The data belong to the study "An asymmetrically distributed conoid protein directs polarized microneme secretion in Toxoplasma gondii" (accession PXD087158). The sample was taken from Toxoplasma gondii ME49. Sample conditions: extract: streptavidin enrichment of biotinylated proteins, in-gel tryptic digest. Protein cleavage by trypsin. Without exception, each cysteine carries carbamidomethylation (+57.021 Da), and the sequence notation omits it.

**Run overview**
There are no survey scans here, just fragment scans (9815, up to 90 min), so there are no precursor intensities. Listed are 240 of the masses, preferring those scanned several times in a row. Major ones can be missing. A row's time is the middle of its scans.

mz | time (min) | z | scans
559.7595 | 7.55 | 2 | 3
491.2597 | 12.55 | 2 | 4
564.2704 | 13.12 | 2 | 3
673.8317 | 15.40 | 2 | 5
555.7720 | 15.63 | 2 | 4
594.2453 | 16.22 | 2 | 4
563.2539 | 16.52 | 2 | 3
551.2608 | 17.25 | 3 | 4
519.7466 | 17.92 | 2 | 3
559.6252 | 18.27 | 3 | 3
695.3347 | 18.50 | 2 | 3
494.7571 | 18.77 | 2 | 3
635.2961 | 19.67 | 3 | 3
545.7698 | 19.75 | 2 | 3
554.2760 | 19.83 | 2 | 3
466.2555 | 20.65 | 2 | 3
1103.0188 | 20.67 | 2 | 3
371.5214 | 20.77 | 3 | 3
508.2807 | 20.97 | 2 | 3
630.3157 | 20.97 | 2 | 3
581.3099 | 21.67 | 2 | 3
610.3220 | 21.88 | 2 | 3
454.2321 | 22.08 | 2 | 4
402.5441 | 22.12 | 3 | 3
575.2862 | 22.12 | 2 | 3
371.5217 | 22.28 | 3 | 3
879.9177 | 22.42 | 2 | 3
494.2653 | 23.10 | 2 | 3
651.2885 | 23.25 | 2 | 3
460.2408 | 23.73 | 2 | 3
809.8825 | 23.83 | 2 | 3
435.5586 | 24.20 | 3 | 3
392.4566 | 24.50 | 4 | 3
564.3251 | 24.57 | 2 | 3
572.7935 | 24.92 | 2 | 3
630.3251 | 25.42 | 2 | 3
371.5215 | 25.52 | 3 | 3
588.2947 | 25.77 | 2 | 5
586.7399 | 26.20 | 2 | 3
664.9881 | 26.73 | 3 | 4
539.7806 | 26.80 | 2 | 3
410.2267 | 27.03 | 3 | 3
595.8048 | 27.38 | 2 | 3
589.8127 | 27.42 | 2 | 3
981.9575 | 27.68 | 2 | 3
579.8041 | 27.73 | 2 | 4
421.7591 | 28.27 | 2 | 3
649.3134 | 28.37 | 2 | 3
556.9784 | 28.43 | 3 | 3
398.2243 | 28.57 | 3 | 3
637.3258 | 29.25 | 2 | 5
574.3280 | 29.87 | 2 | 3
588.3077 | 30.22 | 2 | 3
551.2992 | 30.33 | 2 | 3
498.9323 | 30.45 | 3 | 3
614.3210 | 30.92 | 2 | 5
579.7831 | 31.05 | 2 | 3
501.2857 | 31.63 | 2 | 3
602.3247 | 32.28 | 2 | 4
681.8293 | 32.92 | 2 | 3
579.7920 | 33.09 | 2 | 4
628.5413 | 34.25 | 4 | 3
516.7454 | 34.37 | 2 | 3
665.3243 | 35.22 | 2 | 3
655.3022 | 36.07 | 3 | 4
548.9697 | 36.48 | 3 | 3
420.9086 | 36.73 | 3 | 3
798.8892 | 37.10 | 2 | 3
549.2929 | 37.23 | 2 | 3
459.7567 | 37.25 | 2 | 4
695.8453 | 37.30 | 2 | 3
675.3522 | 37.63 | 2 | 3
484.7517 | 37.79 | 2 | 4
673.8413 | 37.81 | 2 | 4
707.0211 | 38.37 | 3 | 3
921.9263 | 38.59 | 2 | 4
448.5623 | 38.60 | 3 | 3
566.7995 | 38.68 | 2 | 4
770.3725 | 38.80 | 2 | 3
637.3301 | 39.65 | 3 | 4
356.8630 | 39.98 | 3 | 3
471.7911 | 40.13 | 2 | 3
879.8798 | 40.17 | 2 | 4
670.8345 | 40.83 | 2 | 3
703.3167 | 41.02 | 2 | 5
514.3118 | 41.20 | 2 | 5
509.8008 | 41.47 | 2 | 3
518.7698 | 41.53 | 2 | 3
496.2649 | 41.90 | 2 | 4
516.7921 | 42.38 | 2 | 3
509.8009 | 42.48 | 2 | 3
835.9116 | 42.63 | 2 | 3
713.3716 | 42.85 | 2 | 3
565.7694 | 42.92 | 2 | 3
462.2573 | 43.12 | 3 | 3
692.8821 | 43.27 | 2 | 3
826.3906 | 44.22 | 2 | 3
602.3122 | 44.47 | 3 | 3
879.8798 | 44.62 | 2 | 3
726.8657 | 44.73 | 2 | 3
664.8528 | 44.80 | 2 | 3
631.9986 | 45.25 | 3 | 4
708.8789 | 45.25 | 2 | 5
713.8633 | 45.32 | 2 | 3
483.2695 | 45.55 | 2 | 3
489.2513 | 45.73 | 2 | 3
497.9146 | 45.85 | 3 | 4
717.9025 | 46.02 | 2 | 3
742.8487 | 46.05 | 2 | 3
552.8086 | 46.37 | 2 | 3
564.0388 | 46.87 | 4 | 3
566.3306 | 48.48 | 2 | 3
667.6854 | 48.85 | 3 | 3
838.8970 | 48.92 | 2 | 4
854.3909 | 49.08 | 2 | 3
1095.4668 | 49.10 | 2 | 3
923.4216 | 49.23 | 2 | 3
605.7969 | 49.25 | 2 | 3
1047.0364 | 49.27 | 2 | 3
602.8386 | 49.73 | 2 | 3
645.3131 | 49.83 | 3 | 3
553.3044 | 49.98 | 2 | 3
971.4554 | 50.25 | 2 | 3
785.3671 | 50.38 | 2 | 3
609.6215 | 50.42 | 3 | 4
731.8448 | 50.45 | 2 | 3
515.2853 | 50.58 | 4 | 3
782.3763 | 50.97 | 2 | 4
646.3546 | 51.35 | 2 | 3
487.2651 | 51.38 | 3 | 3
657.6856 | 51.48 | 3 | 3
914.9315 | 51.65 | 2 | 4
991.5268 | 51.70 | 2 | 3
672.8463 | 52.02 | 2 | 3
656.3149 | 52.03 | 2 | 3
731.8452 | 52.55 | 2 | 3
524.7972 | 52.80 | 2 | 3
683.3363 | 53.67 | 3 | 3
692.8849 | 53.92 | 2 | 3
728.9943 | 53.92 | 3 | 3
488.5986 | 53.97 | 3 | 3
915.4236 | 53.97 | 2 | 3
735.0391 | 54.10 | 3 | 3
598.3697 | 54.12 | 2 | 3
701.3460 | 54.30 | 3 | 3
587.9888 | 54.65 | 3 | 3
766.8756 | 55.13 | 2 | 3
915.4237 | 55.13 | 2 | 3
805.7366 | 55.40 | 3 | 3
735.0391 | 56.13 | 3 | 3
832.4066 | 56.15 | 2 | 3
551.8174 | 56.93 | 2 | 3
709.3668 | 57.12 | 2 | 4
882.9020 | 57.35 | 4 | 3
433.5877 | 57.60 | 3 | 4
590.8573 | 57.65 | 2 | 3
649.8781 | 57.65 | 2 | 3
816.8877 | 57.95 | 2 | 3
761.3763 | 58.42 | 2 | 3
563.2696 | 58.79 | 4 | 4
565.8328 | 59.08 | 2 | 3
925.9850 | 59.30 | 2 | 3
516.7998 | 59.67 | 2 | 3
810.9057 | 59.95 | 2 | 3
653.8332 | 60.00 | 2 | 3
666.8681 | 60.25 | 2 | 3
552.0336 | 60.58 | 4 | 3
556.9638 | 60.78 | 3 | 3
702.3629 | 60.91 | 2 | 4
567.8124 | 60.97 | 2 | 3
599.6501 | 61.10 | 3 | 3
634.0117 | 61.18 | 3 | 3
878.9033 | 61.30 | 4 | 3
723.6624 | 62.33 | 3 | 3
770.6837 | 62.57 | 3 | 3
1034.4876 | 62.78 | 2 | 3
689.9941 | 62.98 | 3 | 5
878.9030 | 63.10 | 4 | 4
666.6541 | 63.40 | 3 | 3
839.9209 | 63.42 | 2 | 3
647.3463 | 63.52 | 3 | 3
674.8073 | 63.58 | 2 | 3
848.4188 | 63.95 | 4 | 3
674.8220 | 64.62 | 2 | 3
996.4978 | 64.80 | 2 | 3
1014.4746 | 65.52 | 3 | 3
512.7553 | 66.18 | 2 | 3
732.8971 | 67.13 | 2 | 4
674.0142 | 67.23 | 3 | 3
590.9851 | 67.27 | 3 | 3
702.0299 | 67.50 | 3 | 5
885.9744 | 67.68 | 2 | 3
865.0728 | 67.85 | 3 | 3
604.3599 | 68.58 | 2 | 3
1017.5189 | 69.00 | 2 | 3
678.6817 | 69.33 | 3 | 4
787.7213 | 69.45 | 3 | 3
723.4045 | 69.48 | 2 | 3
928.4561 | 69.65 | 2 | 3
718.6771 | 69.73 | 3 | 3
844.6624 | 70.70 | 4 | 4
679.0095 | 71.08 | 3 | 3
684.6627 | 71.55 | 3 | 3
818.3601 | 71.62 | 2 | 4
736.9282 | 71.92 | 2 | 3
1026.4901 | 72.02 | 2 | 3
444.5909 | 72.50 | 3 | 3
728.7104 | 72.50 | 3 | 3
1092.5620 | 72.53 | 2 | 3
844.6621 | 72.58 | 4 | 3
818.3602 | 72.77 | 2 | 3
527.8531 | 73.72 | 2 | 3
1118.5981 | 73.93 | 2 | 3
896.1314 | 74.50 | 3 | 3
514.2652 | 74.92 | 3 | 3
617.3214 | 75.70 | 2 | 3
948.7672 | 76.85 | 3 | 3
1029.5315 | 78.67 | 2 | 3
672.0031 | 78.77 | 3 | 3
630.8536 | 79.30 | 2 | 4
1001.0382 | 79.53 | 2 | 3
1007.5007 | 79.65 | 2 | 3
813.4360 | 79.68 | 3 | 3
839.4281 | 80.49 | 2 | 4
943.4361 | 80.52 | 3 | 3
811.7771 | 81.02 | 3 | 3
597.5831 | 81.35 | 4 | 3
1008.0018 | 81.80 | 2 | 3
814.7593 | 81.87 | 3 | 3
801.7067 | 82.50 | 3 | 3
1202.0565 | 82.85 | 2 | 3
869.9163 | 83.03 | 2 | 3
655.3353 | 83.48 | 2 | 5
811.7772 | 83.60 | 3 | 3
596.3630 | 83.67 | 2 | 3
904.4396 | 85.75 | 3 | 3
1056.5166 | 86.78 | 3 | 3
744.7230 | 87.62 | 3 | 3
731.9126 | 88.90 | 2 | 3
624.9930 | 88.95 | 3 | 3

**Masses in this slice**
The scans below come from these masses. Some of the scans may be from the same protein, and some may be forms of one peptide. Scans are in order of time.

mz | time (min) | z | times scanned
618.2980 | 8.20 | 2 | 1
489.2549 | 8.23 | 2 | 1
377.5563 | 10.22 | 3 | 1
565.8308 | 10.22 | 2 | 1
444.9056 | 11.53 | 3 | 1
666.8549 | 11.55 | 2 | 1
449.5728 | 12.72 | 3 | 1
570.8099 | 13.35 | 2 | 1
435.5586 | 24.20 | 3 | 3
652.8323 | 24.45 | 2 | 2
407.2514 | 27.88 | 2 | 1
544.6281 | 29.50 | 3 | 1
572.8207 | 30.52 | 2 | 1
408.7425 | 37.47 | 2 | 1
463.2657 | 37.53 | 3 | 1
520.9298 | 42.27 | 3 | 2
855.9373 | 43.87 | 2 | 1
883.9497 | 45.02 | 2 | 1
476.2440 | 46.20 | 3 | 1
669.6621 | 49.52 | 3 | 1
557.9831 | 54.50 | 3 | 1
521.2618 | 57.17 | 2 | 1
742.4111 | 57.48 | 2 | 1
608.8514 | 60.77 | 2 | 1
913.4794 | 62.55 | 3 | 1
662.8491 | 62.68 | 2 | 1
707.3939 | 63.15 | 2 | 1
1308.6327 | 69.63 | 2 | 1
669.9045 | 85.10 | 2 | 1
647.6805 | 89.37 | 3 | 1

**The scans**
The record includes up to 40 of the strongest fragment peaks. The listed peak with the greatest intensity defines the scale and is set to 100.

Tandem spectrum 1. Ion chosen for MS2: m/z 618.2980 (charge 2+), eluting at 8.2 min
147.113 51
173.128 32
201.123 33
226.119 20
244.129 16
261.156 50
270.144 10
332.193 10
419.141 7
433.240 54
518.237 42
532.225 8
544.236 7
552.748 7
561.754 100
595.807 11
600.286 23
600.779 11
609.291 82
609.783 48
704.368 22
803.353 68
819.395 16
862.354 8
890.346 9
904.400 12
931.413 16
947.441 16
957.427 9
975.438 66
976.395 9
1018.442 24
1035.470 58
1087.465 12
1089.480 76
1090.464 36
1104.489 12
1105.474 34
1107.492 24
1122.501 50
Matches:
  ISSEDRDTANK (0.99)
Identified fragments: 147.11 y1, 173.13 a2, 201.12 b2, 244.13 y2-NH3, 261.16 y2, 270.14 b3-H2O, 332.19 y3, 419.14 int. SSED, 433.24 y4, 518.24 y9++, 532.23 b5, 552.75 y10-H2O++, 561.75 y10++, 609.29 p-H2O++, 609.78 p-NH3++, 704.37 y6, 803.35 b7, 819.40 y7, 904.40 b8, 931.41 y8-NH3, 947.44 a9, 957.43 b9-H2O, 975.44 b9, 1018.44 y9-NH3, 1035.47 y9, 1089.48 b10, 1104.49 y10-H2O, 1105.47 y10-NH3, 1122.50 y10

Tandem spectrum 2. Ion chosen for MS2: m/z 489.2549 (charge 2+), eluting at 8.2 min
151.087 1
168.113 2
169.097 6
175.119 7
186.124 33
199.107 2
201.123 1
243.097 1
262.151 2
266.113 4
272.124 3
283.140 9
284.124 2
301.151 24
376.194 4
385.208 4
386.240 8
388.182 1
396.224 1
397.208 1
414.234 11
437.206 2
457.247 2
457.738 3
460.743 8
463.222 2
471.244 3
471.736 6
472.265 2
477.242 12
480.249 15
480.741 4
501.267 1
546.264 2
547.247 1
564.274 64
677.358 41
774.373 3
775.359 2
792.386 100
Matches:
  GKDISTNSR (0.99)
Identified fragments: 168.11 b2-H2O, 169.10 b2-NH3, 175.12 y1, 186.12 b2, 199.11 b4-NH3++, 201.12 int. IS, 262.15 y2, 283.14 b3-H2O, 284.12 b3-NH3, 301.15 b3, 376.19 y3, 386.24 a4, 388.18 y7-NH3++, 396.22 b4-H2O, 397.21 b4-NH3, 414.23 b4, 460.74 y8++, 477.24 y4, 480.25 p-H2O++, 480.74 p-NH3++, 501.27 b5, 546.26 y5-H2O, 547.25 y5-NH3, 564.27 y5, 677.36 y6, 774.37 y7-H2O, 775.36 y7-NH3, 792.39 y7

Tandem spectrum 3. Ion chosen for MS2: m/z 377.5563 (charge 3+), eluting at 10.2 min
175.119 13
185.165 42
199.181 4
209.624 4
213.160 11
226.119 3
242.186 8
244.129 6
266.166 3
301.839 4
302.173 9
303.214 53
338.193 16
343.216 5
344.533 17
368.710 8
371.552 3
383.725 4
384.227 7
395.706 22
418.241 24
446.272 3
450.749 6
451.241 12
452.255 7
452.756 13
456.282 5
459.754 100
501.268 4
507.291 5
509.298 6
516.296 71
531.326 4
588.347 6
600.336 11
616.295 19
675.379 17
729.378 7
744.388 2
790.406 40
Matches:
  VLKDSGIDKR (0.99)
Identified fragments: 175.12 y1, 185.17 a2, 209.62 y3++, 213.16 b2, 242.19 int. LK, 244.13 int. KD, 266.17 y4++, 303.21 y2, 338.19 y6++, 344.53 y9+++, 371.55 p-H2O+++, 395.71 y7++, 418.24 y3, 450.75 y8-H2O++, 451.24 y8-NH3++, 456.28 b4, 459.75 y8++, 507.29 y9-H2O++, 516.30 y9++, 531.33 y4, 588.35 y5, 600.34 b6, 675.38 y6, 790.41 y7

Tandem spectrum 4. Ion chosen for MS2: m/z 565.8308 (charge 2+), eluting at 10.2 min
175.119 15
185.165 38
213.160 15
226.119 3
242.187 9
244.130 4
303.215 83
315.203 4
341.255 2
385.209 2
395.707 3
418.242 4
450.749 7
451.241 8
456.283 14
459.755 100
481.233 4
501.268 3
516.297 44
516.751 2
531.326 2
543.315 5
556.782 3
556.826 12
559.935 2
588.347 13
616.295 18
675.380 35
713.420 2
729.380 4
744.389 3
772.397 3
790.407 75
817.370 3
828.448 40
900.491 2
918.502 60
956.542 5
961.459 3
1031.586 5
The same neutral mass as scan 3, at another charge and at about the same time. The peaks in common include that scan's y3, y4, y5, y6, y7, y7++, y8++ and y9++.
Matches:
  VLKDSGIDKR (0.99)
Identified fragments: 175.12 y1, 185.17 a2, 213.16 b2, 242.19 int. LK, 244.13 int. KD, 303.22 y2, 341.26 b3, 395.71 y7++, 418.24 y3, 450.75 y8-H2O++, 451.24 y8-NH3++, 456.28 b4, 459.76 y8++, 516.30 y9++, 531.33 y4, 543.32 b5, 556.83 p-H2O++, 588.35 y5, 675.38 y6, 713.42 b7, 772.40 y7-H2O, 790.41 y7, 828.45 b8, 900.49 y8-H2O, 918.50 y8, 956.54 b9, 1031.59 y9

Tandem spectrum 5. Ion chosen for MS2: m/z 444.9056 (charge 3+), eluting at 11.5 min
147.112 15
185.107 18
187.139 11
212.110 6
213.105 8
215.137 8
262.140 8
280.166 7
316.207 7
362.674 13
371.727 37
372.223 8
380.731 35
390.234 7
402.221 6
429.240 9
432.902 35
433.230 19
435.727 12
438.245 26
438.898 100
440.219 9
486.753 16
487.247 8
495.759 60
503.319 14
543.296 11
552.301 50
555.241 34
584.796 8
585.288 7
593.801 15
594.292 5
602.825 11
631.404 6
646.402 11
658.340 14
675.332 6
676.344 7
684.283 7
Matches:
  QTLDDEKLKDK (0.99)
Identified fragments: 147.11 y1, 215.14 int. TL, 262.14 y2, 316.21 y5++, 371.73 y6-H2O++, 372.22 y3-H2O, 380.73 y6++, 390.23 y3, 402.22 y10+++, 429.24 y7-H2O++, 438.25 y7++, 438.90 p-H2O+++, 486.75 y8-H2O++, 487.25 y8-NH3++, 495.76 y8++, 503.32 y4, 543.30 y9-H2O++, 552.30 y9++, 555.24 b5-H2O, 584.80 b10-H2O++, 585.29 b10-NH3++, 593.80 b10++, 602.83 y10++, 684.28 b6-H2O

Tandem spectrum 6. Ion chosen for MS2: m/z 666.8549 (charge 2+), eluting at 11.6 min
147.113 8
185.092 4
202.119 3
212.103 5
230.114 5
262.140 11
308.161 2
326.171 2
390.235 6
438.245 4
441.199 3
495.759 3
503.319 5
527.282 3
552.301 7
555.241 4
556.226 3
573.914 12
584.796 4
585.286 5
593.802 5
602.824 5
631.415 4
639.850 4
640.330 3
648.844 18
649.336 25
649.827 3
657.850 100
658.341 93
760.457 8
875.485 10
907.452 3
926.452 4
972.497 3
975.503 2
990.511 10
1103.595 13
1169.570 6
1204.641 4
The same neutral mass as scan 5, at another charge and at about the same time. Shared peaks include scan 5's y1, y2, y3, y4, y7++, y8++, y9++ and y10++.
Matches:
  QTLDDEKLKDK (0.99)
Identified fragments: 147.11 y1, 202.12 a2, 212.10 b2-H2O, 230.11 b2, 262.14 y2, 326.17 b3-NH3, 390.24 y3, 438.25 y7++, 441.20 b4-NH3, 495.76 y8++, 503.32 y4, 527.28 b9-H2O++, 552.30 y9++, 555.24 b5-H2O, 556.23 b5-NH3, 584.80 b10-H2O++, 585.29 b10-NH3++, 593.80 b10++, 602.82 y10++, 631.42 y5, 657.85 p-H2O++, 658.34 p-NH3++, 760.46 y6, 875.49 y7, 926.45 b8-NH3, 972.50 y8-H2O, 990.51 y8, 1103.60 y9, 1169.57 b10-NH3, 1204.64 y10

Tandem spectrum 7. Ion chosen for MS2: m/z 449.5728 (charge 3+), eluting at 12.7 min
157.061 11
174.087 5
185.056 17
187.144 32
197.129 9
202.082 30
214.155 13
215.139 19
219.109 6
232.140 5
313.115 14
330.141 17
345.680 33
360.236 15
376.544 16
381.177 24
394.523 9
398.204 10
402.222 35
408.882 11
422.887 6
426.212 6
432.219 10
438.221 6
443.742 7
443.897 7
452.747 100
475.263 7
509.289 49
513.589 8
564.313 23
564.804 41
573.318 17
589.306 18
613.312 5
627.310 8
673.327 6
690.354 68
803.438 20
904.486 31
Matches:
  SNQITITNDKGR (0.99)
Identified fragments: 174.09 a2, 185.06 b2-NH3, 187.14 int. IT-CO, 197.13 int. IT-H2O, 202.08 b2, 215.14 int. IT, 232.14 y2, 313.12 b3-NH3, 330.14 b3, 345.68 y6++, 360.24 y3, 402.22 y7++, 443.74 y8-H2O++, 443.90 p-NH3+++, 452.75 y8++, 475.26 y4, 509.29 y9++, 564.31 y10-H2O++, 564.80 y10-NH3++, 573.32 y10++, 589.31 y5, 673.33 y6-NH3, 690.35 y6, 803.44 y7, 904.49 y8

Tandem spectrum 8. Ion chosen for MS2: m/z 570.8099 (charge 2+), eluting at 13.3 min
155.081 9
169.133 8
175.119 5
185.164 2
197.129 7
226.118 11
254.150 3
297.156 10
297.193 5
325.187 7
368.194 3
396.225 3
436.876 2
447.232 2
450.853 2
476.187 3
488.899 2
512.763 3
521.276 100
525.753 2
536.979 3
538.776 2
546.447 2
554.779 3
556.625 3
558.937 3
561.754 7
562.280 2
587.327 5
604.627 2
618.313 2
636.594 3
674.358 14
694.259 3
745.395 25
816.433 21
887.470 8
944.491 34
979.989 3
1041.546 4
Matches:
  VPGAAASNQAVR (0.99)
Identified fragments: 155.08 int. PG, 169.13 a2, 175.12 y1, 197.13 b2, 226.12 int. PGA, 254.15 b3, 297.16 int. PGAA, 297.19 a4, 325.19 b4, 368.19 int. PGAAA, 396.23 b5, 512.76 y11-NH3++, 521.28 y11++, 587.33 y5, 674.36 y6, 745.40 y7, 816.43 y8, 887.47 y9, 944.49 y10, 1041.55 y11

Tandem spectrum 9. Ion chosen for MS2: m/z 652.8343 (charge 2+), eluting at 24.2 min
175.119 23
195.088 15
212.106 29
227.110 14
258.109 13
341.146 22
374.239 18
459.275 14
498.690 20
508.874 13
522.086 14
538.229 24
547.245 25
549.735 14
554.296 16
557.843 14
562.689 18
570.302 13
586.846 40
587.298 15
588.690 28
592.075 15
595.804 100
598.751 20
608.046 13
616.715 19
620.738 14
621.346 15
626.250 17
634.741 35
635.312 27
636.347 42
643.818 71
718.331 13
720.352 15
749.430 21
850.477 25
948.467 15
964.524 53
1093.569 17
Matches:
  NPENTIFDAKR (0.99)
Identified fragments: 175.12 y1, 212.11 b2, 341.15 b3, 538.23 b5-H2O, 587.30 y10-NH3++, 595.80 y10++, 636.35 y5, 749.43 y6, 850.48 y7, 964.52 y8, 1093.57 y9

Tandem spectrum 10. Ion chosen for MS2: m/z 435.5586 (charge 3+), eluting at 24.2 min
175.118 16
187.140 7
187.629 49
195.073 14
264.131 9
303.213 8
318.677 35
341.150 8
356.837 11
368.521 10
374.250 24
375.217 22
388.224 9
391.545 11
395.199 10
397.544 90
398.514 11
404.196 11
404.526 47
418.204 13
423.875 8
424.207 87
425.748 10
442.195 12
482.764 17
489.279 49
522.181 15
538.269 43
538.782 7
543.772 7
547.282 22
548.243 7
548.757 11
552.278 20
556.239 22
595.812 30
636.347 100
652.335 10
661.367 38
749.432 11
Same neutral mass as scan 9, in a different charge state and at about the same time. Shared peaks include scan 9's b3, y1, y5, y6 and y10++.
Matches:
  NPENTIFDAKR (0.99)
Identified fragments: 175.12 y1, 187.63 y3++, 195.07 b2-NH3, 303.21 y2, 318.68 y5++, 341.15 b3, 374.25 y3, 375.22 y6++, 397.54 y10+++, 425.75 y7++, 442.20 int. PENT, 482.76 y8++, 489.28 y4, 547.28 y9++, 556.24 b5, 595.81 y10++, 636.35 y5, 749.43 y6

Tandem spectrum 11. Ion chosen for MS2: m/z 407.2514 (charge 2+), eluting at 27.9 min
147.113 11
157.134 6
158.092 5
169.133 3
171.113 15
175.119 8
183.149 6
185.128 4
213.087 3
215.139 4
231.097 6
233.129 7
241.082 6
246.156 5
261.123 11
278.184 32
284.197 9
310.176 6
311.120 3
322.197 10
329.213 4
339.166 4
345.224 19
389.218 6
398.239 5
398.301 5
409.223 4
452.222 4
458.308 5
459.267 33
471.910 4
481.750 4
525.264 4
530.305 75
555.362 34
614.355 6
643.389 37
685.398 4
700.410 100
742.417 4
Matches:
  LGLANVAR (0.99)
Identified fragments: 157.13 int. LA-CO, 158.09 y1-NH3, 171.11 b2, 175.12 y1, 185.13 int. LA, 246.16 y2, 284.20 b3, 322.20 y6++, 345.22 y3, 398.24 int. LANV, 459.27 y4, 530.31 y5, 643.39 y6, 700.41 y7

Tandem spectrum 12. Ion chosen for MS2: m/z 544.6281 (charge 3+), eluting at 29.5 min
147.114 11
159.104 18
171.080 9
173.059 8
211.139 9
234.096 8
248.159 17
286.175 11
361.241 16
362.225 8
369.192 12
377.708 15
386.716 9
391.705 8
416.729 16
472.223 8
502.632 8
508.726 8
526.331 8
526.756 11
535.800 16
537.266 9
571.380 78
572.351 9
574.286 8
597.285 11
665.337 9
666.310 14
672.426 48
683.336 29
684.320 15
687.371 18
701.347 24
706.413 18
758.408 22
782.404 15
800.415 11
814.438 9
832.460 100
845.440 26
Matches:
  QKEVESVCTPIITK (0.99)
Identified fragments: 147.11 y1, 248.16 y2, 361.24 y3, 391.71 b7-H2O++, 416.73 y7++, 472.22 int. CTPI, 571.38 y5, 597.29 b5-NH3, 672.43 y6, 683.34 b6-H2O, 684.32 b6-NH3, 701.35 b6, 782.40 b7-H2O, 800.42 b7, 814.44 y7-H2O, 832.46 y7
Probably co-isolated: GDASALYTYK (2+, m/z 544.77): 574.29 y4, 687.37 y5, 758.41 y6, 845.44 y7

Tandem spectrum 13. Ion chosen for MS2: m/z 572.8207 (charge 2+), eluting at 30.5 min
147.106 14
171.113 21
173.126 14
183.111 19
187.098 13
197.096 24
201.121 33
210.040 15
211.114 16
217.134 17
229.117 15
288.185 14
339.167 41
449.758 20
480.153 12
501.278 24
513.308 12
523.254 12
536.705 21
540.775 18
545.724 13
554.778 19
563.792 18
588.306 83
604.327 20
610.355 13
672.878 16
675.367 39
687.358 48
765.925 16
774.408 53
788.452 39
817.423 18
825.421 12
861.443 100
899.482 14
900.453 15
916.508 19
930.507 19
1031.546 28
Matches:
  IGISSVSSPAAR (0.99)
Identified fragments: 171.11 b2, 501.28 y5, 588.31 y6, 774.41 y8, 861.44 y9, 899.48 b10, 1031.55 y11

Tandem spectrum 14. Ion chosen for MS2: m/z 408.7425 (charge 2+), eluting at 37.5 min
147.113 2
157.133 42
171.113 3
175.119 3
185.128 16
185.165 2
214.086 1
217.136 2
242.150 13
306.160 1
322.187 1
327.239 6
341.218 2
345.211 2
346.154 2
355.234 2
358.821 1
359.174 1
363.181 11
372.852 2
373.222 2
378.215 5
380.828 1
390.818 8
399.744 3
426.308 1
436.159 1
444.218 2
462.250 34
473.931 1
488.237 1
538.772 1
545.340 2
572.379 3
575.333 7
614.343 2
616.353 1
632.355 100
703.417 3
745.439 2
Matches:
  ALGLVGMR (0.99)
Identified fragments: 157.13 a2, 171.11 int. LG, 175.12 y1, 185.13 b2, 242.15 b3, 306.16 y2, 327.24 a4, 346.15 y3-NH3, 355.23 b4, 363.18 y3, 373.22 y7++, 462.25 y4, 575.33 y5, 632.36 y6, 745.44 y7

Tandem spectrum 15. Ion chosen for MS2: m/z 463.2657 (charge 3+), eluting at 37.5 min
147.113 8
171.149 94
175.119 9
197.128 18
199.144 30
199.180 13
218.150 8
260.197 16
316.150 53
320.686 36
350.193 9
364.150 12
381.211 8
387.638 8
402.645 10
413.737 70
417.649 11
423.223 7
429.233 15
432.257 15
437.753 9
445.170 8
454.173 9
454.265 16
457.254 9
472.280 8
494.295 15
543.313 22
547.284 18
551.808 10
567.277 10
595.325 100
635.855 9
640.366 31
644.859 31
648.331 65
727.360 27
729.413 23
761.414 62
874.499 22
Matches:
  VVSDLLLTDERK (0.99)
Identified fragments: 147.11 y1, 171.15 a2, 199.14 b2, 316.15 int. SDL, 381.21 y6++, 429.23 int. SDLL, 432.26 y3, 437.75 y7++, 494.30 y8++, 547.28 y4, 551.81 y9++, 595.33 y10++, 635.86 y11-H2O++, 644.86 y11++, 648.33 y5, 761.41 y6, 874.50 y7

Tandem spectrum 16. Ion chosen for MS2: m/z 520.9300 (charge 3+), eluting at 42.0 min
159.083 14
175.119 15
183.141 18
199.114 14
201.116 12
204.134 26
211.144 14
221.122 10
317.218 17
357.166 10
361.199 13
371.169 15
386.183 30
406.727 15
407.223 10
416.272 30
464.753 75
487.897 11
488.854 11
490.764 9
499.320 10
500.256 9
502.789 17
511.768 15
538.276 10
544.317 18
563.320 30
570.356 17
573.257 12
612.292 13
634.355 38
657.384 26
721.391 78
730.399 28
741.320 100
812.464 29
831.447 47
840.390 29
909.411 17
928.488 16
Matches:
  TFHPEEVSAM[+15.9949]VLGK (0.99)
Identified fragments: 204.13 y2, 317.22 y3, 361.20 y7++, 386.18 b3, 499.32 y5-CH4SO, 563.32 y5, 634.36 y6, 721.39 y7, 741.32 b6, 840.39 b7, 909.41 b8-H2O

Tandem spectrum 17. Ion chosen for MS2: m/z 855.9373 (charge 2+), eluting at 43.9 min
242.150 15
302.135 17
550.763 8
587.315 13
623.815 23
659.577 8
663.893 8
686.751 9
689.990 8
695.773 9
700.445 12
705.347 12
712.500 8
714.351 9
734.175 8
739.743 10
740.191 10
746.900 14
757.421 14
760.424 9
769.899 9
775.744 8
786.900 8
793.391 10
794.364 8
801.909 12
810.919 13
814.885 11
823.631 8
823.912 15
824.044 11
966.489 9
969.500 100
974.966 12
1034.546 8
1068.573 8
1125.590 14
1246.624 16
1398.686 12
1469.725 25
Matches:
  LQAGSEGVPDGLSPEVR (0.90)
Identified fragments: 242.15 b2, 587.32 y5, 757.42 y7, 969.50 y9, 1068.57 y10, 1125.59 y11, 1398.69 y14, 1469.73 y15

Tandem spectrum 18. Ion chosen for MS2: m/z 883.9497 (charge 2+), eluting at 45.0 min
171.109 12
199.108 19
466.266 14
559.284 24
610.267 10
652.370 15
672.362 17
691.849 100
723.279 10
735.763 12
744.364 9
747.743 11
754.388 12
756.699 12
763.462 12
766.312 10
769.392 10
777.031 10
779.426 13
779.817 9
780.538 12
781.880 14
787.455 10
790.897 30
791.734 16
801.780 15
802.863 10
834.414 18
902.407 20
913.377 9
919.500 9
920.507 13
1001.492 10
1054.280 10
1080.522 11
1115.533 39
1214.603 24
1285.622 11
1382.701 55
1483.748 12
Matches:
  VSPTPAVNVDDLPASER (0.99)
Identified fragments: 199.11 int. PT, 466.27 int. PTPAV, 559.28 y5, 652.37 b7, 672.36 y6, 691.85 y13++, 769.39 y7-H2O, 781.88 y15-H2O++, 790.90 y15++, 834.41 y16++, 902.41 y8, 1001.49 y9, 1115.53 y10, 1214.60 y11, 1285.62 y12, 1382.70 y13, 1483.75 y14

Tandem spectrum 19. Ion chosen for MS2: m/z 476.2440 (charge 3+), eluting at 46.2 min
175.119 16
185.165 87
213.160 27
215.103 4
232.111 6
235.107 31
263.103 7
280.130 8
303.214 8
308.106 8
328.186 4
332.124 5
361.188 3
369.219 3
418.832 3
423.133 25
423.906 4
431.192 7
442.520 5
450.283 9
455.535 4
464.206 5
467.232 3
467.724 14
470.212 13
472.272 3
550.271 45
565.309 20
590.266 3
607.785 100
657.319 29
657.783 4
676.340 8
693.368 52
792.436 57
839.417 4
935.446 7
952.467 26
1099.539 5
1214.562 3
Matches:
  LVDFCVQDFKR (0.99)
Identified fragments: 175.12 y1, 185.17 a2, 213.16 b2, 215.10 int. VD, 235.11 int. DF-CO, 263.10 int. DF, 303.21 y2, 308.11 int. FC, 328.19 b3, 423.13 int. DFC, 450.28 y3, 550.27 y8++, 565.31 y4, 607.79 y9++, 657.32 y10++, 676.34 y5-NH3, 693.37 y5, 792.44 y6, 935.45 y7-NH3, 952.47 y7, 1099.54 y8, 1214.56 y9

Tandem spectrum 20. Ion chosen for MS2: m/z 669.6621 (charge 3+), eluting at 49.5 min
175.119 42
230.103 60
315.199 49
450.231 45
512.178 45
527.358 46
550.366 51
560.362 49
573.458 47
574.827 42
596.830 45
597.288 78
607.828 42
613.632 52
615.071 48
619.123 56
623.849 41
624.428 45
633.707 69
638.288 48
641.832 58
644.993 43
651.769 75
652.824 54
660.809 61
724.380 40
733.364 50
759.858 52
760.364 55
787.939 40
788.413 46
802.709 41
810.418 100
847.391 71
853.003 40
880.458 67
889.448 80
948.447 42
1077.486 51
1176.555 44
Matches:
  DNSATITKVETSYFSSTR (0.99)
Identified fragments: 175.12 y1, 450.23 y4, 652.82 y11++, 760.36 y6, 810.42 y14++, 847.39 y7, 889.45 y16++, 948.45 y8, 1077.49 y9, 1176.56 y10

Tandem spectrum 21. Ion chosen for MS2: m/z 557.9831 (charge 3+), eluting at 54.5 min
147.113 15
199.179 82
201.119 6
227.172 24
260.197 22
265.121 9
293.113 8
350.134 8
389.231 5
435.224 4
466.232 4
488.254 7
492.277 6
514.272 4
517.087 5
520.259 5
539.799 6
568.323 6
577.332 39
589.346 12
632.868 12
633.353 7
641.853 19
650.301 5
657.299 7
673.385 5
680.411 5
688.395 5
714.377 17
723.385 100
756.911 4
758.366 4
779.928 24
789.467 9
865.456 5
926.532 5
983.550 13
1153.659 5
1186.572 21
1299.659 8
Matches:
  LLYEGLGHTVTVEIK (0.99)
Identified fragments: 147.11 y1, 199.18 a2, 227.17 b2, 260.20 y2, 265.12 int. YE-CO, 293.11 int. YE, 350.13 int. YEG, 492.28 y9++, 568.32 y11-H2O++, 577.33 y11++, 633.35 b12-H2O++, 641.85 y12++, 714.38 y13-H2O++, 723.39 y13++, 779.93 y14++, 789.47 y7, 865.46 b8-H2O, 926.53 y8, 983.55 y9, 1153.66 y11

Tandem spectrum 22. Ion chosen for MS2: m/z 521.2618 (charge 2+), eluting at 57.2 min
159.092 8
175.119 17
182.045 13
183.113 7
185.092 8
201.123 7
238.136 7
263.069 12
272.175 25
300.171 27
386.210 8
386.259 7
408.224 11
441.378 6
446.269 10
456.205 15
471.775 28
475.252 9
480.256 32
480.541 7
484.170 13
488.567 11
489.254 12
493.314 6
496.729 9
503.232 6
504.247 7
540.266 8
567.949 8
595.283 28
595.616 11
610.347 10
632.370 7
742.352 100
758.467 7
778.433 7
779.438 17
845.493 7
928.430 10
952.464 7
Matches:
  LWFDAYAR (0.99)
Identified fragments: 159.09 immonium W, 175.12 y1, 272.18 a2, 300.17 b2, 456.21 y7-NH3++, 480.26 y4, 595.28 y5, 742.35 y6, 928.43 y7

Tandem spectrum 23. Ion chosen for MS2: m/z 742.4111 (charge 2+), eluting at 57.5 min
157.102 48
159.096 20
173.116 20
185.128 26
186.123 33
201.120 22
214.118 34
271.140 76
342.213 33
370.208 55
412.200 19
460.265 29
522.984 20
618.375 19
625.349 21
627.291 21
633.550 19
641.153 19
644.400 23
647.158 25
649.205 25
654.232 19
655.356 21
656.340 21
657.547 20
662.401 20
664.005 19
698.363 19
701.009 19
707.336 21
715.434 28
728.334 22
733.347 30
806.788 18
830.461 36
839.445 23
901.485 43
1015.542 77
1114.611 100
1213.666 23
Matches:
  GVNVVNADALAAIEK (0.99)
Identified fragments: 185.13 int. AL, 186.12 int. VN-CO, 214.12 int. VN, 271.14 b3, 342.21 a4, 370.21 b4, 644.40 y6, 655.36 y13-H2O++, 715.43 y7, 830.46 y8, 1015.54 y10, 1114.61 y11, 1213.67 y12

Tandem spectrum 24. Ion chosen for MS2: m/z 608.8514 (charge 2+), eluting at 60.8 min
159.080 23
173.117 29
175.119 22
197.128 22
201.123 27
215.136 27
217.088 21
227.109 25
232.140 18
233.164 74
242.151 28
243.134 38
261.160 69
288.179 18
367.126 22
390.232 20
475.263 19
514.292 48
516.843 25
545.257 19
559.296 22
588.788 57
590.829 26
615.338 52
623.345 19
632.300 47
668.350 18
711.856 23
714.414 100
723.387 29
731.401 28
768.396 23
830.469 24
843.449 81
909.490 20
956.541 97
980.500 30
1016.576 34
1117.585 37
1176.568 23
Matches:
  LFIEVTPEIR (0.99)
Identified fragments: 175.12 y1, 233.16 a2, 261.16 b2, 514.29 y4, 714.41 y6, 843.45 y7, 956.54 y8

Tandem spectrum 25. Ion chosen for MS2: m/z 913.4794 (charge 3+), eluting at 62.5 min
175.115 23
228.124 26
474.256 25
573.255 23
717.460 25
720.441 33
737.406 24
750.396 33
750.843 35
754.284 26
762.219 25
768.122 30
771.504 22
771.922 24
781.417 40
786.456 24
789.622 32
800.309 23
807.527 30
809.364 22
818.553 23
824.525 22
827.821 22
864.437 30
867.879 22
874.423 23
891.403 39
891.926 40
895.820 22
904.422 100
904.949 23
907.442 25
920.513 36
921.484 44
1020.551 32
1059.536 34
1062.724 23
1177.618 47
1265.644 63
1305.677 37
Matches:
  ARPNPAGSLGVSASPAQDAASLFVQQAK (0.90)
Identified fragments: 474.26 y4, 781.42 b17++, 874.42 b19++, 920.51 y8, 921.48 b10, 1020.55 b11, 1177.62 y11, 1265.64 b14, 1305.68 y12

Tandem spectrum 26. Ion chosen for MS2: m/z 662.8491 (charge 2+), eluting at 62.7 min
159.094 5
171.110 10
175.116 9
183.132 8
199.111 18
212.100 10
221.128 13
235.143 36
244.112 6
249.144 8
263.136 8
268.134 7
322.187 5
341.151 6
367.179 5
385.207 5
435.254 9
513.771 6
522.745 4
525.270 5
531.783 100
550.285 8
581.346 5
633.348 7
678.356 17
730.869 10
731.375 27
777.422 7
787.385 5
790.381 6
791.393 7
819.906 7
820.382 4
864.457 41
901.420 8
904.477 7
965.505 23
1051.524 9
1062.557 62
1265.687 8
Matches:
  YVPTSVQDLFR (0.99)
Identified fragments: 175.12 y1, 235.14 a2, 263.14 b2, 322.19 y2, 385.21 int. VPTS, 531.78 y9++, 678.36 y5, 777.42 y6, 864.46 y7, 965.51 y8, 1062.56 y9

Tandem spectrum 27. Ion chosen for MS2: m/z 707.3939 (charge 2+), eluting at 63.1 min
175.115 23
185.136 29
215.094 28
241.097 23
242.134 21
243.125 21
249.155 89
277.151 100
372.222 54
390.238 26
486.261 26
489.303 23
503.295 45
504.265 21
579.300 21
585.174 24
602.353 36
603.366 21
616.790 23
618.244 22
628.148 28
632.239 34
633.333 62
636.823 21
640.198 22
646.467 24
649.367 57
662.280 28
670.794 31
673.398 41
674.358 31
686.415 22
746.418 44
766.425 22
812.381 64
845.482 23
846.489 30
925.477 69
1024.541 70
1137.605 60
Matches:
  YLIVLYYNPQK (0.99)
Identified fragments: 249.16 a2, 277.15 b2, 372.22 y3, 390.24 b3, 486.26 y4, 489.30 b4, 504.27 y8-NH3++, 812.38 y6, 925.48 y7, 1024.54 y8, 1137.61 y9

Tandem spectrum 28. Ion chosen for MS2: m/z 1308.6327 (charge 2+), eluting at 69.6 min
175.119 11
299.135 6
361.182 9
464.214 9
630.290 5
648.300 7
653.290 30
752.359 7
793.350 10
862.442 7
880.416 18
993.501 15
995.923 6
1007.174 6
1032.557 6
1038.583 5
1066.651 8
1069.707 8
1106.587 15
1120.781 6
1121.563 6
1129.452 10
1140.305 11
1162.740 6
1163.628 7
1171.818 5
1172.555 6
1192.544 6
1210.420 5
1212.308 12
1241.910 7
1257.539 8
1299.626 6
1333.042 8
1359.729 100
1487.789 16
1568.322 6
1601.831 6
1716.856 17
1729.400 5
Matches:
  SQTFTTYADNQPGVLIQVYEGER (0.99)
Identified fragments: 175.12 y1, 299.14 b3-H2O, 361.18 y3, 464.21 b4, 648.30 b6-H2O, 653.29 y5, 752.36 y6, 880.42 y7, 993.50 y8, 1106.59 y9, 1257.54 b11, 1299.63 p-H2O++, 1359.73 y12, 1487.79 y13, 1601.83 y14, 1716.86 y15

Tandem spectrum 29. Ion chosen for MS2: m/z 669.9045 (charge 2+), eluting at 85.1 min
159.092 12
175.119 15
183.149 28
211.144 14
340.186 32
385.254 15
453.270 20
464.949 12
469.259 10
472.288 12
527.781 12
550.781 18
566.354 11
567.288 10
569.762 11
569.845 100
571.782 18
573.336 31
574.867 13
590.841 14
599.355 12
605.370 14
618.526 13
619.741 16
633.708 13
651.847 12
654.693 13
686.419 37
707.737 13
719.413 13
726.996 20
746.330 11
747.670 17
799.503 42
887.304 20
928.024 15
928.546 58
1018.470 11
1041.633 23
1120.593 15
Matches:
  LSPLELLTSPLR (0.99)
Identified fragments: 175.12 y1, 183.15 int. PL-CO, 211.14 int. PL, 340.19 int. PLE, 385.25 y3, 453.27 int. PLEL, 472.29 y4, 566.35 int. PLELL, 569.85 y10++, 573.34 y5, 686.42 y6, 799.50 y7, 928.55 y8, 1041.63 y9

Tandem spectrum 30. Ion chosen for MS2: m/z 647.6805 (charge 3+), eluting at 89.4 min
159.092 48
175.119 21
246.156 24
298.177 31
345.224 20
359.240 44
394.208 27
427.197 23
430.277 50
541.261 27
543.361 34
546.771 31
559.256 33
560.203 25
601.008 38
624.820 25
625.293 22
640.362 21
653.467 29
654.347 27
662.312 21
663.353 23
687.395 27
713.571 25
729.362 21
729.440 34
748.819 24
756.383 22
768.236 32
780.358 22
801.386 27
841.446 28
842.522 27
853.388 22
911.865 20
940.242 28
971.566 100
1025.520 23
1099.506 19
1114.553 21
Matches:
  AVECVPQSVEIWLALAR (0.99)
Identified fragments: 159.09 immonium W, 175.12 y1, 246.16 y2, 359.24 y3, 430.28 y4, 541.26 int. PQSVE, 543.36 y5, 559.26 b5, 654.35 int. PQSVEI, 729.44 y6, 842.52 y7, 853.39 b8-H2O, 971.57 y8, 1099.51 b10

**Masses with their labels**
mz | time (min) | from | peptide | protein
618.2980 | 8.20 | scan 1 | ISSEDRDTANK | HSP70
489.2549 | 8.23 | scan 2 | GKDISTNSR | HSP70
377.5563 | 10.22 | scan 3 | VLKDSGIDKR | HSP70
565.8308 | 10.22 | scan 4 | VLKDSGIDKR | HSP70
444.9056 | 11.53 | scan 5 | QTLDDEKLKDK | HSP70
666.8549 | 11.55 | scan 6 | QTLDDEKLKDK | HSP70
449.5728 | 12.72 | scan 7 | SNQITITNDKGR | HSP70
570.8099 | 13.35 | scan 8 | VPGAAASNQAVR | Adenylate cyclase, putative (S8EYF2)
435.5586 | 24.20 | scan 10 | NPENTIFDAKR | HSP70
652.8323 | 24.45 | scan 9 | NPENTIFDAKR | HSP70
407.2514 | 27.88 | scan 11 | LGLANVAR | Adenylate cyclase, putative (S8EYF2)
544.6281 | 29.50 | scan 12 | QKEVESVCTPIITK | HSP70
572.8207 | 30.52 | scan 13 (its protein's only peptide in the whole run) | IGISSVSSPAAR | 5'-nucleotidase, C-terminal domain-containing protein (S8F7Q2) (rests on one peptide)
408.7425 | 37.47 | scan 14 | ALGLVGMR | Small nuclear ribonucleoprotein Sm D3 (A0A125YS35)
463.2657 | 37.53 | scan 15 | VVSDLLLTDERK | Adenylate cyclase, putative (S8EYF2)
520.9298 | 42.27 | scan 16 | TFHPEEVSAM[+15.9949]VLGK | HSP70
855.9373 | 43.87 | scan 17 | LQAGSEGVPDGLSPEVR | SET1
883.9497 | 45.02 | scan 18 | VSPTPAVNVDDLPASER | Endoplasmic reticulum-based factor for assembly of V-ATPase (S8EYW6)
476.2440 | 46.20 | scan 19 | LVDFCVQDFKR | HSP70
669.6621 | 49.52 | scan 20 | DNSATITKVETSYFSSTR | Alba 2 (A0A125YFQ8)
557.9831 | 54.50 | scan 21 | LLYEGLGHTVTVEIK | Small nuclear ribonucleoprotein Sm D3 (A0A125YS35)
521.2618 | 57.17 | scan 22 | LWFDAYAR | U5 snRNP-associated subunit, putative (S8F2L2)
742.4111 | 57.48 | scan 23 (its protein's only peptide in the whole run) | GVNVVNADALAAIEK | Elongation factor Tu GTP binding domain-containing protein (S8FB55) (rests on one peptide)
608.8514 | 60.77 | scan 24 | LFIEVTPEIR | Endoplasmic reticulum-based factor for assembly of V-ATPase (S8EYW6)
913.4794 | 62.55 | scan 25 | ARPNPAGSLGVSASPAQDAASLFVQQAK | SET1
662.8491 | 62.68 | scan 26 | YVPTSVQDLFR | Cytochrome p450 superfamily protein (S8EQL7)
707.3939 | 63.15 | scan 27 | YLIVLYYNPQK | Pre-mRNA branch site protein p14, putative (A0A125YY00)
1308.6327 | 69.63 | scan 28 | SQTFTTYADNQPGVLIQVYEGER | HSP70
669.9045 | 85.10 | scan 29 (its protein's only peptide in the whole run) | LSPLELLTSPLR | SANT domain-containing protein (S8GDT4) (rests on one peptide)
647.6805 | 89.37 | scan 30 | AVECVPQSVEIWLALAR | U5 snRNP-associated subunit, putative (S8F2L2)

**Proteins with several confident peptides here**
- Scans 1, 2, 3, 4, 5, 6, 7, 9, 10, 12, 16, 19 and 28: 10 peptides of Heat shock protein HSP70 (HSP70, A0A125YXI9). These scans cover residues 62-72, 114-127, 238-248, 252-260, 322-331, 427-449, 500-511, 553-574 and 598-611 of its 674 residues.
- Scans 8, 11 and 15: 3 peptides of Adenylate cyclase, putative (TGME49_270865, S8EYF2). These scans cover residues 907-914, 1600-1611 and 1810-1821 of its 2040 residues.
- Scans 14 and 21: 2 peptides of Small nuclear ribonucleoprotein Sm D3 (TGME49_309740, A0A125YS35). These scans cover residues 10-24 and 96-103 of its 131 residues.
- Scans 17 and 25: 2 peptides of [histone H3]-lysine(4) N-trimethyltransferase (SET1, S8EUR1). These scans cover residues 5105-5121 and 5170-5197 of its 7551 residues.
- Scans 18 and 24: 2 peptides of Endoplasmic reticulum-based factor for assembly of V-ATPase (TGME49_267510, S8EYW6). These scans cover residues 155-164 and 222-238 of its 346 residues.
- Scans 22 and 30: 2 peptides of U5 snRNP-associated subunit, putative (TGME49_205220, S8F2L2). These scans cover residues 441-448 and 492-508 of its 1113 residues.